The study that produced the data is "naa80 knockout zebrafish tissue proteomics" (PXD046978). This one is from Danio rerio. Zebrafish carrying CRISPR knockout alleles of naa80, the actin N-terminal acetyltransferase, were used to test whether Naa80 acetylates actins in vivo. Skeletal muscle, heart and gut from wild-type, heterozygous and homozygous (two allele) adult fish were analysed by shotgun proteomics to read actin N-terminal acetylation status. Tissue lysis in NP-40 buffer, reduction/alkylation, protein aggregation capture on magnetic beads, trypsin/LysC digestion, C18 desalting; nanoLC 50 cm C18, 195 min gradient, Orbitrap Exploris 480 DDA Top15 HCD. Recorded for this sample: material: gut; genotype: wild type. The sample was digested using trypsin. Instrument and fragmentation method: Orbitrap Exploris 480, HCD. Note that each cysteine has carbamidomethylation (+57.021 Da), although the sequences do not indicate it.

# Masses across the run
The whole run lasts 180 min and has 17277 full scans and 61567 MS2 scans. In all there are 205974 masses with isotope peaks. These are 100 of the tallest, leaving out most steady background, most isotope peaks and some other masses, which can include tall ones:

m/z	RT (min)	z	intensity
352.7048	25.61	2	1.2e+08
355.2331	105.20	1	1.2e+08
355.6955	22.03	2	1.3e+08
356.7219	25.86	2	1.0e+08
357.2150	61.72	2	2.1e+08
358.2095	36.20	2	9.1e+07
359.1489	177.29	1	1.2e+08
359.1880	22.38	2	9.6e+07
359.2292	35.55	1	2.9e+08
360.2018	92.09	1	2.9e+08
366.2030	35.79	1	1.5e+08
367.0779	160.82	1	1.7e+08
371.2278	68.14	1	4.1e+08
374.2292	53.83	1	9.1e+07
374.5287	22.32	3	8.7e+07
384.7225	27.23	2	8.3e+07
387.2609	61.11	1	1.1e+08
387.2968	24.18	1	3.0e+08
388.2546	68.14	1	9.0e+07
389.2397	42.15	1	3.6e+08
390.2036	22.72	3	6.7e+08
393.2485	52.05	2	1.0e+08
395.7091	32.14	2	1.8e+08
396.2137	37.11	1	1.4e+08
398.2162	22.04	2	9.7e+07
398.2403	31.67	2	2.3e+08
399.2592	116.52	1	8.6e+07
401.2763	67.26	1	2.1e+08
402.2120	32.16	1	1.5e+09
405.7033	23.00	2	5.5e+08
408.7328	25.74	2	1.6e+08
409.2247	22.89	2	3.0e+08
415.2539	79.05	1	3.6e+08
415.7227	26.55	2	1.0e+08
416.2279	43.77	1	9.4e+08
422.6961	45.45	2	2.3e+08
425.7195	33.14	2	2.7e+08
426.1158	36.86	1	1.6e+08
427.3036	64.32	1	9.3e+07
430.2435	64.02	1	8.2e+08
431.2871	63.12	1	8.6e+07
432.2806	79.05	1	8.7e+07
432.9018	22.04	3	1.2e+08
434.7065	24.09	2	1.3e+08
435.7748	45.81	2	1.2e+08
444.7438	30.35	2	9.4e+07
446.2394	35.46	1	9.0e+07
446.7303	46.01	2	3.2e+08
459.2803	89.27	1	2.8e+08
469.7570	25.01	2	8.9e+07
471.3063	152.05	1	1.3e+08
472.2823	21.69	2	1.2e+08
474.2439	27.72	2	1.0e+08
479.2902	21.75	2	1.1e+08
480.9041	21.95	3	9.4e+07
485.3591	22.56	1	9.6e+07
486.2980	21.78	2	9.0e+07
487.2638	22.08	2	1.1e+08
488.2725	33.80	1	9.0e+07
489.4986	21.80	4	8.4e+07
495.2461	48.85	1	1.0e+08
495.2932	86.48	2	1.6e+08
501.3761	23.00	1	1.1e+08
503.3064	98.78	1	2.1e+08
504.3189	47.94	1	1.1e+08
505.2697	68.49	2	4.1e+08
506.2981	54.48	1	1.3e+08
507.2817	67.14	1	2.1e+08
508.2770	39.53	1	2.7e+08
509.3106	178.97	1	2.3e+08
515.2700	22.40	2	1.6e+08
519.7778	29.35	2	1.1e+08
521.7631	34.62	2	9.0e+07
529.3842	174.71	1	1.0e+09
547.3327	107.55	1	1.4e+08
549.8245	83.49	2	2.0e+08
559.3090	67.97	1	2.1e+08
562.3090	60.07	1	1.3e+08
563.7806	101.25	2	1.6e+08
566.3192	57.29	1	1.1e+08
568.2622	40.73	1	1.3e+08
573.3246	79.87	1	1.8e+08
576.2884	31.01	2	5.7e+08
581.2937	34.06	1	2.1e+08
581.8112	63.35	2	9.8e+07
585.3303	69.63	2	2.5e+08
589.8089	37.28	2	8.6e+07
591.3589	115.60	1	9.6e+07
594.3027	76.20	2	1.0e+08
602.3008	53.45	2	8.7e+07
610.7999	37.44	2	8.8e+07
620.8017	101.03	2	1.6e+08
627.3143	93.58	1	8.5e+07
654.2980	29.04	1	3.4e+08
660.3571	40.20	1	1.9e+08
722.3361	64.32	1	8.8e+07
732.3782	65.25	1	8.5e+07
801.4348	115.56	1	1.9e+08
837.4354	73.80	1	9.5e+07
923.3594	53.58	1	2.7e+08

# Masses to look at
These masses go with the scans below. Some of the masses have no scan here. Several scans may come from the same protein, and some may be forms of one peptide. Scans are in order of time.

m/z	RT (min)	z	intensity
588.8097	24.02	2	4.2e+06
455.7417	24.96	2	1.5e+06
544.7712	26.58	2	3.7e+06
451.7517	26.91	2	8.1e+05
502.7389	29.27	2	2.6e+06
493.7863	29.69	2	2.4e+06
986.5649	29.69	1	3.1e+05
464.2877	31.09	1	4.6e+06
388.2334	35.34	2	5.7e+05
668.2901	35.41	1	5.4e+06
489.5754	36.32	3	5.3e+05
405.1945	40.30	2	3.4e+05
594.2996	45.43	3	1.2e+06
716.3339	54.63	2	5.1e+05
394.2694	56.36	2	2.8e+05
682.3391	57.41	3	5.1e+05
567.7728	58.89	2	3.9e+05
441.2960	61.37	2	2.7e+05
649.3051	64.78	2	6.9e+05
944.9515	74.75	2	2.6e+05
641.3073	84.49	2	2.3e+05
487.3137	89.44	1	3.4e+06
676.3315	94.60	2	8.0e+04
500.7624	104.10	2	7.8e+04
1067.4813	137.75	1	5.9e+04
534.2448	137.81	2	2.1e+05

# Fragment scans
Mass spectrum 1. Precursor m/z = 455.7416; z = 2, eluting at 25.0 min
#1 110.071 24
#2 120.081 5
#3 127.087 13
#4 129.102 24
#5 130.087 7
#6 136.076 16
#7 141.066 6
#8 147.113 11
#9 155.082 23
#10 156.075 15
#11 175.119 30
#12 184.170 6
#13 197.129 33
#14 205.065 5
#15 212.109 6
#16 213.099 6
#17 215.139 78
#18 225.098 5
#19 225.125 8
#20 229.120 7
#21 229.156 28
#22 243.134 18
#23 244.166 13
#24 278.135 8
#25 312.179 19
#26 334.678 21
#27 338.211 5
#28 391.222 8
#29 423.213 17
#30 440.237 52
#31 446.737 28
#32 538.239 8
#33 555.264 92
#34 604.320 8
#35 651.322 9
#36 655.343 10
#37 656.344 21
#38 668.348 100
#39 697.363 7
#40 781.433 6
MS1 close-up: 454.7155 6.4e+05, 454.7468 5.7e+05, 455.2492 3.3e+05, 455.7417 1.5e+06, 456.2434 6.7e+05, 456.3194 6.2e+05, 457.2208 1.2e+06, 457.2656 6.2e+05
Assignments:
* 175.119 = y1 +R
* 312.179 = y2 +H
* 440.237 = y3 +Q
* 555.264 = y4 +D
* 278.135 = y4++
* 668.348 = y5 +L
* 334.678 = y5++
* 781.433 = y6 +L
* 391.222 = y6++
* 243.134 = b2 +EL
* 423.213 = y3-NH3
* 538.239 = y4-NH3
* 651.322 = y5-NH3
* 225.125 = b2-H2O
* 338.211 = b3-H2O
* 215.139 = a2
* 446.737 = p-H2O++
* 229.120 = internal LD
* 110.071 = imm. H
Interpretation: ELLDQHR [very high]
From: a variant or close relative of glutathione transferase (gstm.3, B8JIS5)

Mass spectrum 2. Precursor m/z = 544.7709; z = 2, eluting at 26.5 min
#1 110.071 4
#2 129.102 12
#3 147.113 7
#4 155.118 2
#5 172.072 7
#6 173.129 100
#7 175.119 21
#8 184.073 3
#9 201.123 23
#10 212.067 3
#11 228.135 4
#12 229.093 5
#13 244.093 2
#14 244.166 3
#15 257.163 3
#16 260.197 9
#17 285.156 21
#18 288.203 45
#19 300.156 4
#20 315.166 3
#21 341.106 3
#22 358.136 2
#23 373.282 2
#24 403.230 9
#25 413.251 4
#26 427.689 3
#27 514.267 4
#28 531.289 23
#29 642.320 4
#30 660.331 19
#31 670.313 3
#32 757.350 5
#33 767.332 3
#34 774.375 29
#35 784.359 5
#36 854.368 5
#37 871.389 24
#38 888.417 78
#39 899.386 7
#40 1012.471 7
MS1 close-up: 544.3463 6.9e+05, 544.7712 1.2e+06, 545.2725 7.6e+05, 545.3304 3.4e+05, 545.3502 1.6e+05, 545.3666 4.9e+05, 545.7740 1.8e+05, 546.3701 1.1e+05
Assignments:
* 175.119 = y1 +R
* 288.203 = y2 +I
* 403.230 = y3 +D
* 531.289 = y4 +Q
* 660.331 = y5 +E
* 774.375 = y6 +N
* 888.417 = y7 +N
* 201.123 = b2 +SL
* 315.166 = b3 +N
* 514.267 = y4-NH3
* 642.320 = y5-H2O
* 757.350 = y6-NH3
* 871.389 = y7-NH3
* 173.129 = a2
* 228.135 = internal LN
* 229.093 = internal NN
* 244.093 = internal NE
* 358.136 = internal NNE
Interpretation: SLNNEQDIR [very high]
From: NADH-ubiquinone oxidoreductase chain 5 (mt-nd5, Q9MIY0)

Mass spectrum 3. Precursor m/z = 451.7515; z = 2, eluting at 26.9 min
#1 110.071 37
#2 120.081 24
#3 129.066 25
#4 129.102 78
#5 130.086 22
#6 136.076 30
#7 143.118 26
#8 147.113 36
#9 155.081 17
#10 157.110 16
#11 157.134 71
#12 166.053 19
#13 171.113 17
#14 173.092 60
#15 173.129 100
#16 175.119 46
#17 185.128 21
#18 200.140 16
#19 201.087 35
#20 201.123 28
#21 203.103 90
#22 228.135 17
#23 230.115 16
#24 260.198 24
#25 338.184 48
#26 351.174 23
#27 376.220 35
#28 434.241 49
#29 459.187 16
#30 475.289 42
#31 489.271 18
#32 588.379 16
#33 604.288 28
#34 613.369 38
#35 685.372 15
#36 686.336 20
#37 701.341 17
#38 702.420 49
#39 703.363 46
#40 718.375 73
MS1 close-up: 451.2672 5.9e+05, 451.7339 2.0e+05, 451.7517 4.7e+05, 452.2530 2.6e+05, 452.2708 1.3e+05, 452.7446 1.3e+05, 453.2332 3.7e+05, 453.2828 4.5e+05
Assignments:
* 147.113 = y1 +K
* 260.198 = y2 +I
* 489.271 = y4 +ND
* 718.375 = y6 +TQ
* 185.128 = b2 +AL
* 129.102 = y1-H2O
* 130.086 = y1-NH3
* 351.174 = y6-NH3++
* 157.134 = a2
* 459.187 = internal TQND
Interpretation: ALTQNDIK [very high]
From: NADH-ubiquinone oxidoreductase chain 5 (mt-nd5, Q9MIY0)

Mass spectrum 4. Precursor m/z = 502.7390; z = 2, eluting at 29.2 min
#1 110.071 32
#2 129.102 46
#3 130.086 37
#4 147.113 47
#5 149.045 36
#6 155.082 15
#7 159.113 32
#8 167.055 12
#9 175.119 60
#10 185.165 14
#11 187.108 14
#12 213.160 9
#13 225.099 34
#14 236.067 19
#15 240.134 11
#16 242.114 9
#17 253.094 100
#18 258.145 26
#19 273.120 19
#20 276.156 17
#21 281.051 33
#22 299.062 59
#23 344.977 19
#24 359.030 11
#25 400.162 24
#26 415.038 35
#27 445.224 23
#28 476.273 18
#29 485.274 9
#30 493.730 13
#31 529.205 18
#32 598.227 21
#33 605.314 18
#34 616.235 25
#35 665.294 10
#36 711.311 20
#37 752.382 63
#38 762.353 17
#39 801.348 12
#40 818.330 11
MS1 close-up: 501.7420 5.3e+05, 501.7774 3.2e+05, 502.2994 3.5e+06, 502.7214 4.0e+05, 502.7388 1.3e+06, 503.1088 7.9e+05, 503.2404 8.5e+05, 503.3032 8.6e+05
Assignments:
* 147.113 = y1 +K
* 276.156 = y2 +E
* 476.273 = y4 +SL
* 605.314 = y5 +E
* 752.382 = y6 +F
* 445.224 = y7++ +H
* 253.094 = b2 +DH
* 400.162 = b3 +F
* 529.205 = b4 +E
* 616.235 = b5 +S
* 129.102 = y1-H2O
* 130.086 = y1-NH3
* 258.145 = y2-H2O
* 598.227 = b5-H2O
* 711.311 = b6-H2O
* 225.099 = a2
* 493.730 = p-H2O++
* 110.071 = imm. H
Interpretation: DHFESLEK [very high]
From: glutathione transferase (gstm.3, B8JIS5)

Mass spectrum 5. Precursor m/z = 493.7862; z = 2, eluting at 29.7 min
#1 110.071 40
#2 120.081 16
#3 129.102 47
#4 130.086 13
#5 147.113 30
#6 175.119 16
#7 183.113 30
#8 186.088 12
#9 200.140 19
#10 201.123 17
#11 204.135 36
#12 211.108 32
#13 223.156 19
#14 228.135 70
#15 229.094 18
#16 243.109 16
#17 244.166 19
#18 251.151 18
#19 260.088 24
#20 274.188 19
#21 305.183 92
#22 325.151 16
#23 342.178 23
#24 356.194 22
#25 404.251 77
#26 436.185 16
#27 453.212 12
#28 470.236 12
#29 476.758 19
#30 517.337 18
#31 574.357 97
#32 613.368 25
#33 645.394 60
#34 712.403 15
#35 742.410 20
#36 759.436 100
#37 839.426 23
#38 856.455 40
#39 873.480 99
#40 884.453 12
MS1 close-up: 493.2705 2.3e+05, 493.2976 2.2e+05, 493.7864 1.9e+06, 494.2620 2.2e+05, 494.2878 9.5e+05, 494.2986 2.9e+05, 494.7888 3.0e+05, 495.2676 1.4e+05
Assignments:
* 147.113 = y1 +K
* 204.135 = y2 +G
* 305.183 = y3 +T
* 404.251 = y4 +V
* 517.337 = y5 +I
* 574.357 = y6 +G
* 645.394 = y7 +A
* 759.436 = y8 +N
* 873.480 = y9 +N
* 228.135 = b2 +IN
* 342.178 = b3 +N
* 470.236 = b5 +AG
* 129.102 = y1-H2O
* 130.086 = y1-NH3
* 742.410 = y8-NH3
* 856.455 = y9-NH3
* 211.108 = b2-NH3
* 325.151 = b3-NH3
* 453.212 = b5-NH3
* 200.140 = a2
* 183.113 = internal VT-H2O
* 186.088 = internal NA
* 201.123 = internal VT
* 229.094 = internal NN
* 243.109 = internal NAG
* 356.194 = internal NAGI
Interpretation: INNAGIVTGK [very high]
From: Epidermal retinol dehydrogenase 2 (sdr16c5b, Q7SZ49)

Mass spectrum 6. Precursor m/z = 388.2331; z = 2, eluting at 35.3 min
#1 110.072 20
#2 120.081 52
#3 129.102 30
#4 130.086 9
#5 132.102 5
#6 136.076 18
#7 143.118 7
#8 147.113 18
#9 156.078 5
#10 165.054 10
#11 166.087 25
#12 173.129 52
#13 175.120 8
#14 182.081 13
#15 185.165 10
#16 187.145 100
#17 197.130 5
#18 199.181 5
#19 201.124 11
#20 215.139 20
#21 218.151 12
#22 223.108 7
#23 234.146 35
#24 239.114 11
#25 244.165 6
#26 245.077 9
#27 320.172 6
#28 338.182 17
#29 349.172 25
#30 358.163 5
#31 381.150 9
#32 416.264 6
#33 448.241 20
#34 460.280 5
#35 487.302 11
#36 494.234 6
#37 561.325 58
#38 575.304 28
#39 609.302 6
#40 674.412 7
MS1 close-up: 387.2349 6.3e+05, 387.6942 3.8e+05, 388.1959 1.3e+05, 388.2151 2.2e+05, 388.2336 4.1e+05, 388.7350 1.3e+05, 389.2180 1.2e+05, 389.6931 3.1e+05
Assignments:
* 147.113 = y1 +K
* 234.146 = y2 +S
* 349.172 = y3 +D
* 448.241 = y4 +V
* 561.325 = y5 +L
* 674.412 = y6 +L
* 215.139 = b2 +TL
* 129.102 = y1-H2O
* 130.086 = y1-NH3
* 197.130 = b2-H2O
* 187.145 = a2
Interpretation: TLLVDSK [very high]
From: NPC intracellular cholesterol transporter 1 isoform X1 (npc1, A0A2R8Q2J0)

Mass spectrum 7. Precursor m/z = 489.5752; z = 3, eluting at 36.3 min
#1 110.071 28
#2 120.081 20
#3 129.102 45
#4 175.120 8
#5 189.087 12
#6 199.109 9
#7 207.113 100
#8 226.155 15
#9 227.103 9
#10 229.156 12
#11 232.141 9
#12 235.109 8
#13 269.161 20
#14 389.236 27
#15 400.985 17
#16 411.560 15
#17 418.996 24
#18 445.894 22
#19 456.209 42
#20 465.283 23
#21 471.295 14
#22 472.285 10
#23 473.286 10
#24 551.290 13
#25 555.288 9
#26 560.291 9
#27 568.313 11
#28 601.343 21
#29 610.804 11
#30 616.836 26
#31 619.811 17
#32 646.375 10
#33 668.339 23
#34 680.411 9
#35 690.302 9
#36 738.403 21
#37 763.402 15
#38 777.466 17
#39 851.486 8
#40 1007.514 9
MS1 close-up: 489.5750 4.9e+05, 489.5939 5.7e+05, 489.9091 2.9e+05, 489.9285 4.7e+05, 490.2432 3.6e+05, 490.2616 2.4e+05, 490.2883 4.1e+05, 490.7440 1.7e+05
Assignments:
* 175.120 = y1 +R
* 232.141 = y2 +G
* 473.286 = y4 +QI
* 601.343 = y5 +Q
* 738.403 = y6 +H
* 851.486 = y7 +L
* 555.288 = y9++ +EE
* 619.811 = y10++ +E
* 668.339 = y11++ +P
* 445.894 = y11+++
* 610.804 = y10-H2O++
* 110.071 = imm. H
Interpretation: MPEEELHQQIGR [very high]
From: NPC intracellular cholesterol transporter 1 isoform X1 (npc1, A0A2R8Q2J0)

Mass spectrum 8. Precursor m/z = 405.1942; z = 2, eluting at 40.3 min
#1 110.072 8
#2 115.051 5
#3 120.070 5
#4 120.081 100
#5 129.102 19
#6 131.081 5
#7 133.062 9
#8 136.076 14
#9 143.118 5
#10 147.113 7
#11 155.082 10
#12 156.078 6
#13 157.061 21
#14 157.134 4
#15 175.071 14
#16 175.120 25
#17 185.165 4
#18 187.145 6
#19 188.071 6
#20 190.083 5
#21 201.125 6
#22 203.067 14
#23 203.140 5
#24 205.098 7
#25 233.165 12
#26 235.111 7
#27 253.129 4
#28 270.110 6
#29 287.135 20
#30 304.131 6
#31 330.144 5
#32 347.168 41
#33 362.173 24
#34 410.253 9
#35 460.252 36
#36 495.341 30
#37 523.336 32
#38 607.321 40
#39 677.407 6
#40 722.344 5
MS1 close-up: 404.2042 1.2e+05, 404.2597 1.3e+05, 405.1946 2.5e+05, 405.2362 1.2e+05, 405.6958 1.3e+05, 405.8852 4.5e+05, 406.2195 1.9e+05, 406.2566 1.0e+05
Assignments:
* 175.120 = y1 +R
* 347.168 = y3 +GD
* 460.252 = y4 +L
* 607.321 = y5 +F
* 722.344 = y6 +D
* 203.067 = b2 +SD
* 330.144 = y3-NH3
* 175.071 = a2
* 120.081 = imm. F
Interpretation: SDFLGDR [very high]
From: glutathione transferase (gstm.3, B8JIS5)

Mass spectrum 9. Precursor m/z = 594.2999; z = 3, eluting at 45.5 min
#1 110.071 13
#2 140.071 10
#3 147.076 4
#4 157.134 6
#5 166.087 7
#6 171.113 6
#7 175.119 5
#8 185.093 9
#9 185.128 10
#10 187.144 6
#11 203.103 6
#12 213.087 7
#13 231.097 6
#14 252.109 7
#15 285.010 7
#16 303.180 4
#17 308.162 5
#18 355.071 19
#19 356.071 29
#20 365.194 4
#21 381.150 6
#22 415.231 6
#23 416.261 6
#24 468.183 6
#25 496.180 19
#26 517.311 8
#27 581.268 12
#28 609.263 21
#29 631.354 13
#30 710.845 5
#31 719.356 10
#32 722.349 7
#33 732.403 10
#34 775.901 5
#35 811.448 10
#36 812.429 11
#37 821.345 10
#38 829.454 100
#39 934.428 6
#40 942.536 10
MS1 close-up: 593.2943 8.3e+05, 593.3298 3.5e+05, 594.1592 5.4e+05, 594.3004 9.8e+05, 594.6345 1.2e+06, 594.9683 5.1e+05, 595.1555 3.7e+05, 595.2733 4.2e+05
Assignments:
* 175.119 = y1 +R
* 303.180 = y2 +Q
* 416.261 = y3 +I
* 517.311 = y4 +T
* 631.354 = y5 +N
* 732.403 = y6 +T
* 829.454 = y7 +P
* 415.231 = y7++
* 942.536 = y8 +I
* 719.356 = y12++
* 775.901 = y13++ +I
* 231.097 = b2 +ET
* 811.448 = y7-H2O
* 812.429 = y7-NH3
* 710.845 = y12-NH3++
* 213.087 = b2-H2O
* 821.345 = b7-H2O
* 934.428 = b8-H2O
* 203.103 = a2
* 252.109 = internal NH
* 365.194 = internal NHI
* 381.150 = internal ENH
* 496.180 = internal DENH
* 110.071 = imm. H
Interpretation: ETIDENHIPTNTIQR [very high]
From: NADH-ubiquinone oxidoreductase chain 5 (mt-nd5, Q9MIY0)

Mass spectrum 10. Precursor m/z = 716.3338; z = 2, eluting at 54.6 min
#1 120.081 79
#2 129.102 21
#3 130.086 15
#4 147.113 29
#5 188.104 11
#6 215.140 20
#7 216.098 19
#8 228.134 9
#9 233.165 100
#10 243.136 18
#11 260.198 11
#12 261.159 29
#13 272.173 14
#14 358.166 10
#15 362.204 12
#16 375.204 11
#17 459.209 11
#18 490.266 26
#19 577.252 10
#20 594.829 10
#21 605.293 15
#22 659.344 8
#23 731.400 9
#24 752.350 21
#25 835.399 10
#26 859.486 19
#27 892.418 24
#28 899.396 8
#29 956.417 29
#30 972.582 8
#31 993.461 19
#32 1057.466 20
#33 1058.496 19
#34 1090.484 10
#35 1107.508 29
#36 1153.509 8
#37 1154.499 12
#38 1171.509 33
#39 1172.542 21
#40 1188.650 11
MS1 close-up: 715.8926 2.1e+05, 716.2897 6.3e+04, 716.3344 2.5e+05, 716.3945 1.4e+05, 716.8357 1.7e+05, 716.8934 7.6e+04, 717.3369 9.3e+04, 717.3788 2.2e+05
Assignments:
* 147.113 = y1 +K
* 362.204 = y3 +NT
* 490.266 = y5 +GA
* 605.293 = y6 +D
* 899.396 = y8 +M(ox)F
* 956.417 = y9 +G
* 1057.466 = y10 +T
* 1171.509 = y11 +N
* 261.159 = b2 +FI
* 375.204 = b3 +N
* 129.102 = y1-H2O
* 130.086 = y1-NH3
* 835.399 = y8-CH4SO
* 892.418 = y9-CH4SO
* 993.461 = y10-CH4SO
* 1107.508 = y11-CH4SO
* 1153.509 = y11-H2O
* 577.252 = y11-H2O++
* 233.165 = a2
* 188.104 = internal NT-CO
* 216.098 = internal NT
* 228.134 = internal IN
* 120.081 = imm. F
Interpretation: FINTGM(ox)FDGANTK [very high]
From: Epidermal retinol dehydrogenase 2 (sdr16c5b, Q7SZ49)

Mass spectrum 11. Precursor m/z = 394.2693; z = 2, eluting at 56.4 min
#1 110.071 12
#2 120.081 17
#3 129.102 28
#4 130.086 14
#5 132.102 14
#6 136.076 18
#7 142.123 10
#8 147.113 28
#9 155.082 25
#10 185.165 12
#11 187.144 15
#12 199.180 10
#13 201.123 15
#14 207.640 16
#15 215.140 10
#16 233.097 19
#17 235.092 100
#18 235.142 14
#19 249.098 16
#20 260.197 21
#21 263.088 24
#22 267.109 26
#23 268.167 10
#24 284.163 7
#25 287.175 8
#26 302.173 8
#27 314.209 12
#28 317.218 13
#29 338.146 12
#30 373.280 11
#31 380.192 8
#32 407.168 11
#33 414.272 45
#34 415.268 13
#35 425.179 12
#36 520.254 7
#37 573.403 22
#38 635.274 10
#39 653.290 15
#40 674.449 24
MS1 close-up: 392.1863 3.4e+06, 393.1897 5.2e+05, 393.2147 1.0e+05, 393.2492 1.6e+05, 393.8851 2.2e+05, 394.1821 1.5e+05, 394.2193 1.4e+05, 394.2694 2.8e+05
Assignments:
* 147.113 = y1 +K
* 260.197 = y2 +L
* 373.280 = y3 +I
* 573.403 = y5 +SI
* 674.449 = y6 +T
* 215.140 = b2 +LT
* 302.173 = b3 +S
* 129.102 = y1-H2O
* 130.086 = y1-NH3
* 284.163 = b3-H2O
* 187.144 = a2
* 314.209 = internal SII
Interpretation: LTSIILK [very high]
From: NADH-ubiquinone oxidoreductase chain 5 (mt-nd5, Q9MIY0)

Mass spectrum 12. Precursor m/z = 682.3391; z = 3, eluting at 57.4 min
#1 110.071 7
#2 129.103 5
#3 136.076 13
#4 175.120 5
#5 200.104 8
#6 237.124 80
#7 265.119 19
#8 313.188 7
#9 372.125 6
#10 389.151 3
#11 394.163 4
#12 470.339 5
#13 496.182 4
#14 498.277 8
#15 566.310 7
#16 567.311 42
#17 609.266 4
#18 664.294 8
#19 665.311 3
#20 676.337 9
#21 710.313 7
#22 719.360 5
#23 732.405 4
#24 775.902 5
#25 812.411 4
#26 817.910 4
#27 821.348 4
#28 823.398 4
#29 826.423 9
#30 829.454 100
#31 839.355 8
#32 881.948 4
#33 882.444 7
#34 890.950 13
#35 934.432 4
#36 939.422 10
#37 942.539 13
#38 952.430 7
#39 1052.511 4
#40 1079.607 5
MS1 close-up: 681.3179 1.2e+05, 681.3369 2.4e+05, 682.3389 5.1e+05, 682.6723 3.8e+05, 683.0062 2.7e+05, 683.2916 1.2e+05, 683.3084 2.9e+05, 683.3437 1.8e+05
Compared with scan 9, the neutral mass is about 264.12 Da heavier. The peaks in common include scan 9's y1, y6, y7, y8, y12++ and y13++.
Assignments:
* 175.120 = y1 +R
* 732.405 = y6
* 829.454 = y7 +P
* 942.539 = y8 +I
* 1079.607 = y9 +H
* 719.360 = y12++ +DEN
* 775.902 = y13++ +I
* 826.423 = y14++ +T
* 890.950 = y15++ +E
* 265.119 = b2 +TY
* 394.163 = b3 +E
* 817.910 = y14-NH3++
* 881.948 = y15-H2O++
* 882.444 = y15-NH3++
* 237.124 = a2
* 676.337 = p-H2O+++
* 496.182 = internal DENH
* 110.071 = imm. H
* 136.076 = imm. Y
Interpretation: TYETIDENHIPTNTIQR [very high]
From: NADH-ubiquinone oxidoreductase chain 5 (mt-nd5, Q9MIY0)

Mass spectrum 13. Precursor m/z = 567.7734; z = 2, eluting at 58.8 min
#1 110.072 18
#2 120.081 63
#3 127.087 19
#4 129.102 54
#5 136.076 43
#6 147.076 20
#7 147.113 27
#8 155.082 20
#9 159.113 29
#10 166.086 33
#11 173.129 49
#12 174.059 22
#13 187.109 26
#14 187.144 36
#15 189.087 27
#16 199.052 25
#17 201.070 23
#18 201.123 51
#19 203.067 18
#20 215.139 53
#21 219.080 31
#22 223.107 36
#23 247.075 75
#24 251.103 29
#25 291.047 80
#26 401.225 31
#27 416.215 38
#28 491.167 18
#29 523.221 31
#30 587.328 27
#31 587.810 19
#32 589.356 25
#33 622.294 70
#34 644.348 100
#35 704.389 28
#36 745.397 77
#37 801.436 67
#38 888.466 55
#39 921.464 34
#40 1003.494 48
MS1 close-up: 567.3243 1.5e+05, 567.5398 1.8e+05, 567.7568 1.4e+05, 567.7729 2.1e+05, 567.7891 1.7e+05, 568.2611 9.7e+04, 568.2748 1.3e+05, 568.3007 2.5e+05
Assignments:
* 147.113 = y1 +K
* 589.356 = y5
* 704.389 = y6 +D
* 801.436 = y7 +P
* 401.225 = y7++
* 888.466 = y8 +S
* 1003.494 = y9 +D
* 247.075 = b2 +MD
* 129.102 = y1-H2O
* 219.080 = a2
Interpretation: MDSPDSLIEK [very high]
From: Epidermal retinol dehydrogenase 2 (sdr16c5b, Q7SZ49)

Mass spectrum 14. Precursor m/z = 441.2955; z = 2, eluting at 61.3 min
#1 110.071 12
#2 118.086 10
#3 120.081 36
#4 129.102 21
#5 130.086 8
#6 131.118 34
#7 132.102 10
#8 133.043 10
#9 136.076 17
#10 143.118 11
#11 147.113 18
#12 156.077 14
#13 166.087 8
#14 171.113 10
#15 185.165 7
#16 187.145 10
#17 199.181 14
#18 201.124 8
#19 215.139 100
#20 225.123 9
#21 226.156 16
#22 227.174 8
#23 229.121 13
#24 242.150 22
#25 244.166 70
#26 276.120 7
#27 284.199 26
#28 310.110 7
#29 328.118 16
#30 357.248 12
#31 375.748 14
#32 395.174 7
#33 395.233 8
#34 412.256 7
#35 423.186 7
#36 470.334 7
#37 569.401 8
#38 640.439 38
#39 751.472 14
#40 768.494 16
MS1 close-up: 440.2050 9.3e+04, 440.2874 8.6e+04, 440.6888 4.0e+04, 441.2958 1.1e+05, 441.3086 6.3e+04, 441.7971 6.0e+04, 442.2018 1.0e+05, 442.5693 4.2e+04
Assignments:
* 147.113 = y1 +K
* 244.166 = y2 +P
* 357.248 = y3 +L
* 470.334 = y4 +L
* 640.439 = y6 +GI
* 242.150 = b2 +QL
* 412.256 = b4 +GI
* 129.102 = y1-H2O
* 130.086 = y1-NH3
* 226.156 = y2-H2O
* 225.123 = b2-NH3
* 395.233 = b4-NH3
* 284.199 = internal LGI
Interpretation: QLGILLPK [high] or LQGILLPK [very low]
The order of two neighbouring residues is in doubt.
From: Uncharacterized protein si:dkey-79i2.4 (si:dkey-79i2.4, A0AC58I0M5)

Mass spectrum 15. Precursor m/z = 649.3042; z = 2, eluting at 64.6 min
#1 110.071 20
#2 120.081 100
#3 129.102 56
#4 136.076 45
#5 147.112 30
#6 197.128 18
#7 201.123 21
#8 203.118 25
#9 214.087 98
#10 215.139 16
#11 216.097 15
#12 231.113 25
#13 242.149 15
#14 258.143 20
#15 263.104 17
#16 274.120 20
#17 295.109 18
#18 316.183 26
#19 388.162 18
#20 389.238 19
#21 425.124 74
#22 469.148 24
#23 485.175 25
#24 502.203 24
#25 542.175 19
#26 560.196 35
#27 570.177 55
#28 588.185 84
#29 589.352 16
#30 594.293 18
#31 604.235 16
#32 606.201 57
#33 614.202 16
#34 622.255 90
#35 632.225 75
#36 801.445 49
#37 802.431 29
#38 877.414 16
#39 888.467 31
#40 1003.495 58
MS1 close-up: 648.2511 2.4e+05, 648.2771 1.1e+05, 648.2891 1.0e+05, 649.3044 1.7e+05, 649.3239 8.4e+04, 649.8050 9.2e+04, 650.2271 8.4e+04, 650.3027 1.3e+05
Compared with scan 13, this peptide measures about 163.06 Da heavier. Shared peaks include that scan's y1, y5, y7, y8 and y9.
Assignments:
* 147.112 = y1 +K
* 389.238 = y3 +IE
* 589.352 = y5 +SL
* 801.445 = y7 +PD
* 888.467 = y8 +S
* 1003.495 = y9 +D
* 295.109 = b2 +FM(ox)
* 129.102 = y1-H2O
* 258.143 = y2-H2O
* 231.113 = b2-CH4SO
* 120.081 = imm. F
Interpretation: FM(ox)DSPDSLIEK [very high]
From: Epidermal retinol dehydrogenase 2 (sdr16c5b, Q7SZ49)

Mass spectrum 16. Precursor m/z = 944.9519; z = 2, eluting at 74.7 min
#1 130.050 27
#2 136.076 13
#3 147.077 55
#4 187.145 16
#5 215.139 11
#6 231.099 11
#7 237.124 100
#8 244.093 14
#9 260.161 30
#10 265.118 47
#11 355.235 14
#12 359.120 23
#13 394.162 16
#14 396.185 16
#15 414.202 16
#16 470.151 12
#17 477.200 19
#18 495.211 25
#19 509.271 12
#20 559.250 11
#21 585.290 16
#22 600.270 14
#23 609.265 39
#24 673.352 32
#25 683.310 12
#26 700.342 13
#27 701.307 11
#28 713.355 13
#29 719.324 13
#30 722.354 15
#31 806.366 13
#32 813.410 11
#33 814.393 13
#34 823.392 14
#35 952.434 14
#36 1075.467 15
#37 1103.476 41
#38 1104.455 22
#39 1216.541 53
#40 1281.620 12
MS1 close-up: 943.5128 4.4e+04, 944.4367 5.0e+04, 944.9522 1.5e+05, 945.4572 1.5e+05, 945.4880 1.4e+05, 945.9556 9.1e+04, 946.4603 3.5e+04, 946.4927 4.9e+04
Relative to scan 12, the neutral mass is about 156.11 Da lighter. The peaks in common include that scan's b2 and b3. Shifted by that mass: that scan's y7 to 673.352 (y6 here).
Assignments:
* 147.077 = y1 +Q
* 260.161 = y2 +I
* 673.352 = y6
* 1281.620 = y11
* 265.118 = b2 +TY
* 394.162 = b3 +E
* 495.211 = b4 +T
* 1103.476 = b9
* 1216.541 = b10 +I
* 130.050 = y1-NH3
* 477.200 = b4-H2O
* 600.270 = b10-NH3++
* 806.366 = b14-H2O++
* 237.124 = a2
* 1075.467 = a9
* 187.145 = internal TI-CO
* 215.139 = internal TI
* 231.099 = internal ET
* 244.093 = internal EN
* 359.120 = internal DEN
* 414.202 = internal PTNT
* 136.076 = imm. Y
Interpretation: TYETIDENHIPTNTIQ [very high]
From: NADH-ubiquinone oxidoreductase chain 5 (mt-nd5, Q9MIY0)

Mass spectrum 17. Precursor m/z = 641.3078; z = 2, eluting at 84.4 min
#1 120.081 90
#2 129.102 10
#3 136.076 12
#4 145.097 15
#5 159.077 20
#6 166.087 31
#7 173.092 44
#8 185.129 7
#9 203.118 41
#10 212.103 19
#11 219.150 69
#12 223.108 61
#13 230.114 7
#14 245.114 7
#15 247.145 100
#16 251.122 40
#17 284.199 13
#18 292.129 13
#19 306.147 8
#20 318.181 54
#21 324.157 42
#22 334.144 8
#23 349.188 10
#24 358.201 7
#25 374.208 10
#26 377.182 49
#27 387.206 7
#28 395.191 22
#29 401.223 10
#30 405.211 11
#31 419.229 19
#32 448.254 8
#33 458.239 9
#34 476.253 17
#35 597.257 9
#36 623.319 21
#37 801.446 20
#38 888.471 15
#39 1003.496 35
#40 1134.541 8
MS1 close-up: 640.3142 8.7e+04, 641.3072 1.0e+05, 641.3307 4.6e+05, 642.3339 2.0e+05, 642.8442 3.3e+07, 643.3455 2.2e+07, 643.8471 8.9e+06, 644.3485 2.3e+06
Compared with scan 15, this peptide measures about 15.99 Da lighter. Recurring here: that scan's y7, y8 and y9.
Assignments:
* 801.446 = y7
* 401.223 = y7++
* 888.471 = y8 +S
* 1003.496 = y9 +D
* 1134.541 = y10 +M
* 129.102 = y1-H2O
* 251.122 = a2
* 120.081 = imm. F
Interpretation: FMDSPDSLIEK [high]
From: Epidermal retinol dehydrogenase 2 (sdr16c5b, Q7SZ49)

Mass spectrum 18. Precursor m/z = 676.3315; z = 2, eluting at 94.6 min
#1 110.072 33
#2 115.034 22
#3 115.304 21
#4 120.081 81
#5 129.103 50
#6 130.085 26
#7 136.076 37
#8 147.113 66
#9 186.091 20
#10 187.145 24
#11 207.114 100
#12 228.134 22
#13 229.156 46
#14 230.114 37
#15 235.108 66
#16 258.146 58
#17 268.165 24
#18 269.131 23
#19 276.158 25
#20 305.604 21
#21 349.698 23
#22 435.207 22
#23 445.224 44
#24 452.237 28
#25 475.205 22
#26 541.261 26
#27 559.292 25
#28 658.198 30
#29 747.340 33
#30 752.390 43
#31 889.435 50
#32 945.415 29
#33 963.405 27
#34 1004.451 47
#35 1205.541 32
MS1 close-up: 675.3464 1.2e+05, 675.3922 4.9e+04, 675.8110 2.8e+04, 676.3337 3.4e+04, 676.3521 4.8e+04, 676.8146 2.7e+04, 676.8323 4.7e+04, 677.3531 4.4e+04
Against scan 4, this peptide measures about 347.19 Da heavier. Recurring here: scan 4's y1, y2, y6 and y7++. Moved by the same mass: that scan's b3 to 747.340 (b6 here), b5 to 963.405 (b8 here).
Assignments:
* 147.113 = y1 +K
* 276.158 = y2 +E
* 752.390 = y6
* 889.435 = y7 +H
* 445.224 = y7++
* 1004.451 = y8 +D
* 235.108 = b2 +SF
* 747.340 = b6
* 963.405 = b8 +ES
* 1205.541 = b10 +LE
* 129.103 = y1-H2O
* 130.085 = y1-NH3
* 258.146 = y2-H2O
* 945.415 = b8-H2O
* 207.114 = a2
* 110.072 = imm. H
* 120.081 = imm. F
Interpretation: SFLDHFESLEK [very high]
From: glutathione transferase (gstm.3, B8JIS5)

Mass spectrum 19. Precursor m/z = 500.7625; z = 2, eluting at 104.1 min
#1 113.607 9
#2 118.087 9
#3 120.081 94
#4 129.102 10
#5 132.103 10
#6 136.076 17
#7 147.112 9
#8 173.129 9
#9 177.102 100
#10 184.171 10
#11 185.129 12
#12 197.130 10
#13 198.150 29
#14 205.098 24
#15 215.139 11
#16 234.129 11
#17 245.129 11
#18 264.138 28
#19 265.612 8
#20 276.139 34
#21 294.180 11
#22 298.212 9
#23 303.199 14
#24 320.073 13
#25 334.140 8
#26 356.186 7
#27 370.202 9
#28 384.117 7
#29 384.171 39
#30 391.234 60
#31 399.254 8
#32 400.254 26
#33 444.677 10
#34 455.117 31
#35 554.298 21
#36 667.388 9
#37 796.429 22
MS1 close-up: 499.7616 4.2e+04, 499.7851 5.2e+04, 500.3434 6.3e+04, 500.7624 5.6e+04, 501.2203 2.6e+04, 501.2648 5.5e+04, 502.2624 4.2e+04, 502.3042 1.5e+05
Assignments:
* 147.112 = y1 +K
* 294.180 = y2 +F
* 391.234 = y3 +P
* 554.298 = y4 +Y
* 667.388 = y5 +I
* 796.429 = y6 +E
* 205.098 = b2 +GF
* 334.140 = b3 +E
* 129.102 = y1-H2O
* 177.102 = a2
* 245.129 = internal PF
* 120.081 = imm. F
* 136.076 = imm. Y
Interpretation: GFEIYPFK [very high]
From: Cyanocobalamin reductase / alkylcobalamin dealkylase (mmachc, Q5RFU5)

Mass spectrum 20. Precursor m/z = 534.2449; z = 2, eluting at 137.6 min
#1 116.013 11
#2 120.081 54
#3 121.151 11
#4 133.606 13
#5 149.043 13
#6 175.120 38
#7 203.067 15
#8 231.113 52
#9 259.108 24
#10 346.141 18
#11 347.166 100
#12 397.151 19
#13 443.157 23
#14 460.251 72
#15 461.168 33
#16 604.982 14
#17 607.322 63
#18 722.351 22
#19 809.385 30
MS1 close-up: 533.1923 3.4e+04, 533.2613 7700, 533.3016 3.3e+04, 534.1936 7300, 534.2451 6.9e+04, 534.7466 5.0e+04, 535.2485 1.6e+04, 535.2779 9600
Against scan 8, the neutral mass is about 258.10 Da heavier. Recurring here: scan 8's y1, y3, y4, y5 and y6. Shifted by that mass: scan 8's b2 to 461.168 (b4 here).
Assignments:
* 175.120 = y1 +R
* 347.166 = y3 +GD
* 460.251 = y4 +L
* 607.322 = y5 +F
* 722.351 = y6 +D
* 809.385 = y7 +S
* 259.108 = b2 +(pyro)-QF
* 346.141 = b3 +S
* 461.168 = b4 +D
* 443.157 = b4-H2O
* 231.113 = a2
* 203.067 = internal SD
* 120.081 = imm. F
Interpretation: (pyro)-QFSDFLGDR [very high]
From: glutathione transferase (gstm.3, B8JIS5)

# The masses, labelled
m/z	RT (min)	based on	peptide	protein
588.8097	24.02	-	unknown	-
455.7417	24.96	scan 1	ELLDQHR	a variant or close relative of gstm.3
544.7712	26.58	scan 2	SLNNEQDIR	mt-nd5
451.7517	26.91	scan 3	ALTQNDIK	mt-nd5
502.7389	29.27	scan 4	DHFESLEK	gstm.3
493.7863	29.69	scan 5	INNAGIVTGK	sdr16c5b
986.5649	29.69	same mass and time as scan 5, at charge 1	INNAGIVTGK	sdr16c5b
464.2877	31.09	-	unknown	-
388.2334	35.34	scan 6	TLLVDSK	npc1
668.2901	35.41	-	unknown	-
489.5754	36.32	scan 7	MPEEELHQQIGR	npc1
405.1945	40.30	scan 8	SDFLGDR	gstm.3
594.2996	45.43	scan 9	ETIDENHIPTNTIQR	mt-nd5
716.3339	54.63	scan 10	FINTGM(ox)FDGANTK	sdr16c5b
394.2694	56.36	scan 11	LTSIILK	mt-nd5
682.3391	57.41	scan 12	TYETIDENHIPTNTIQR	mt-nd5
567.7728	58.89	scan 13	MDSPDSLIEK	sdr16c5b
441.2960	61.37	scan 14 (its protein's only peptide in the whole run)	QLGILLPK	si:dkey-79i2.4 (rests on one peptide)
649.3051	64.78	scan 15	FM(ox)DSPDSLIEK	sdr16c5b
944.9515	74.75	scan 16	TYETIDENHIPTNTIQ	mt-nd5
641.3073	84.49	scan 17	FMDSPDSLIEK	sdr16c5b
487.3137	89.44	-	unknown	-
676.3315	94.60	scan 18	SFLDHFESLEK	gstm.3
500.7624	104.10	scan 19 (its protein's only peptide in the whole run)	GFEIYPFK	mmachc (rests on one peptide)
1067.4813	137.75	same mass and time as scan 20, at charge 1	(pyro)-QFSDFLGDR	gstm.3
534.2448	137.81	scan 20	(pyro)-QFSDFLGDR	gstm.3

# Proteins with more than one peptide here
- Scans 1, 4, 8, 18 and 20: 5 peptides of glutathione transferase (gstm.3, B8JIS5) or of its close relatives.
- Scans 2, 3, 9, 11, 12 and 16: 6 peptides of NADH-ubiquinone oxidoreductase chain 5 (mt-nd5, Q9MIY0). These scans cover residues 293-300, 350-358, 440-456 and 592-598 of its 606 residues.
- Scans 5, 10, 13, 15 and 17: 4 peptides of Epidermal retinol dehydrogenase 2 (sdr16c5b, Q7SZ49). These scans cover residues 119-128, 130-140 and 221-233 of its 306 residues.
- Scans 6 and 7: 2 peptides of NPC intracellular cholesterol transporter 1 isoform X1 (npc1, A0A2R8Q2J0). These scans cover residues 649-655 and 717-728 of its 1277 residues.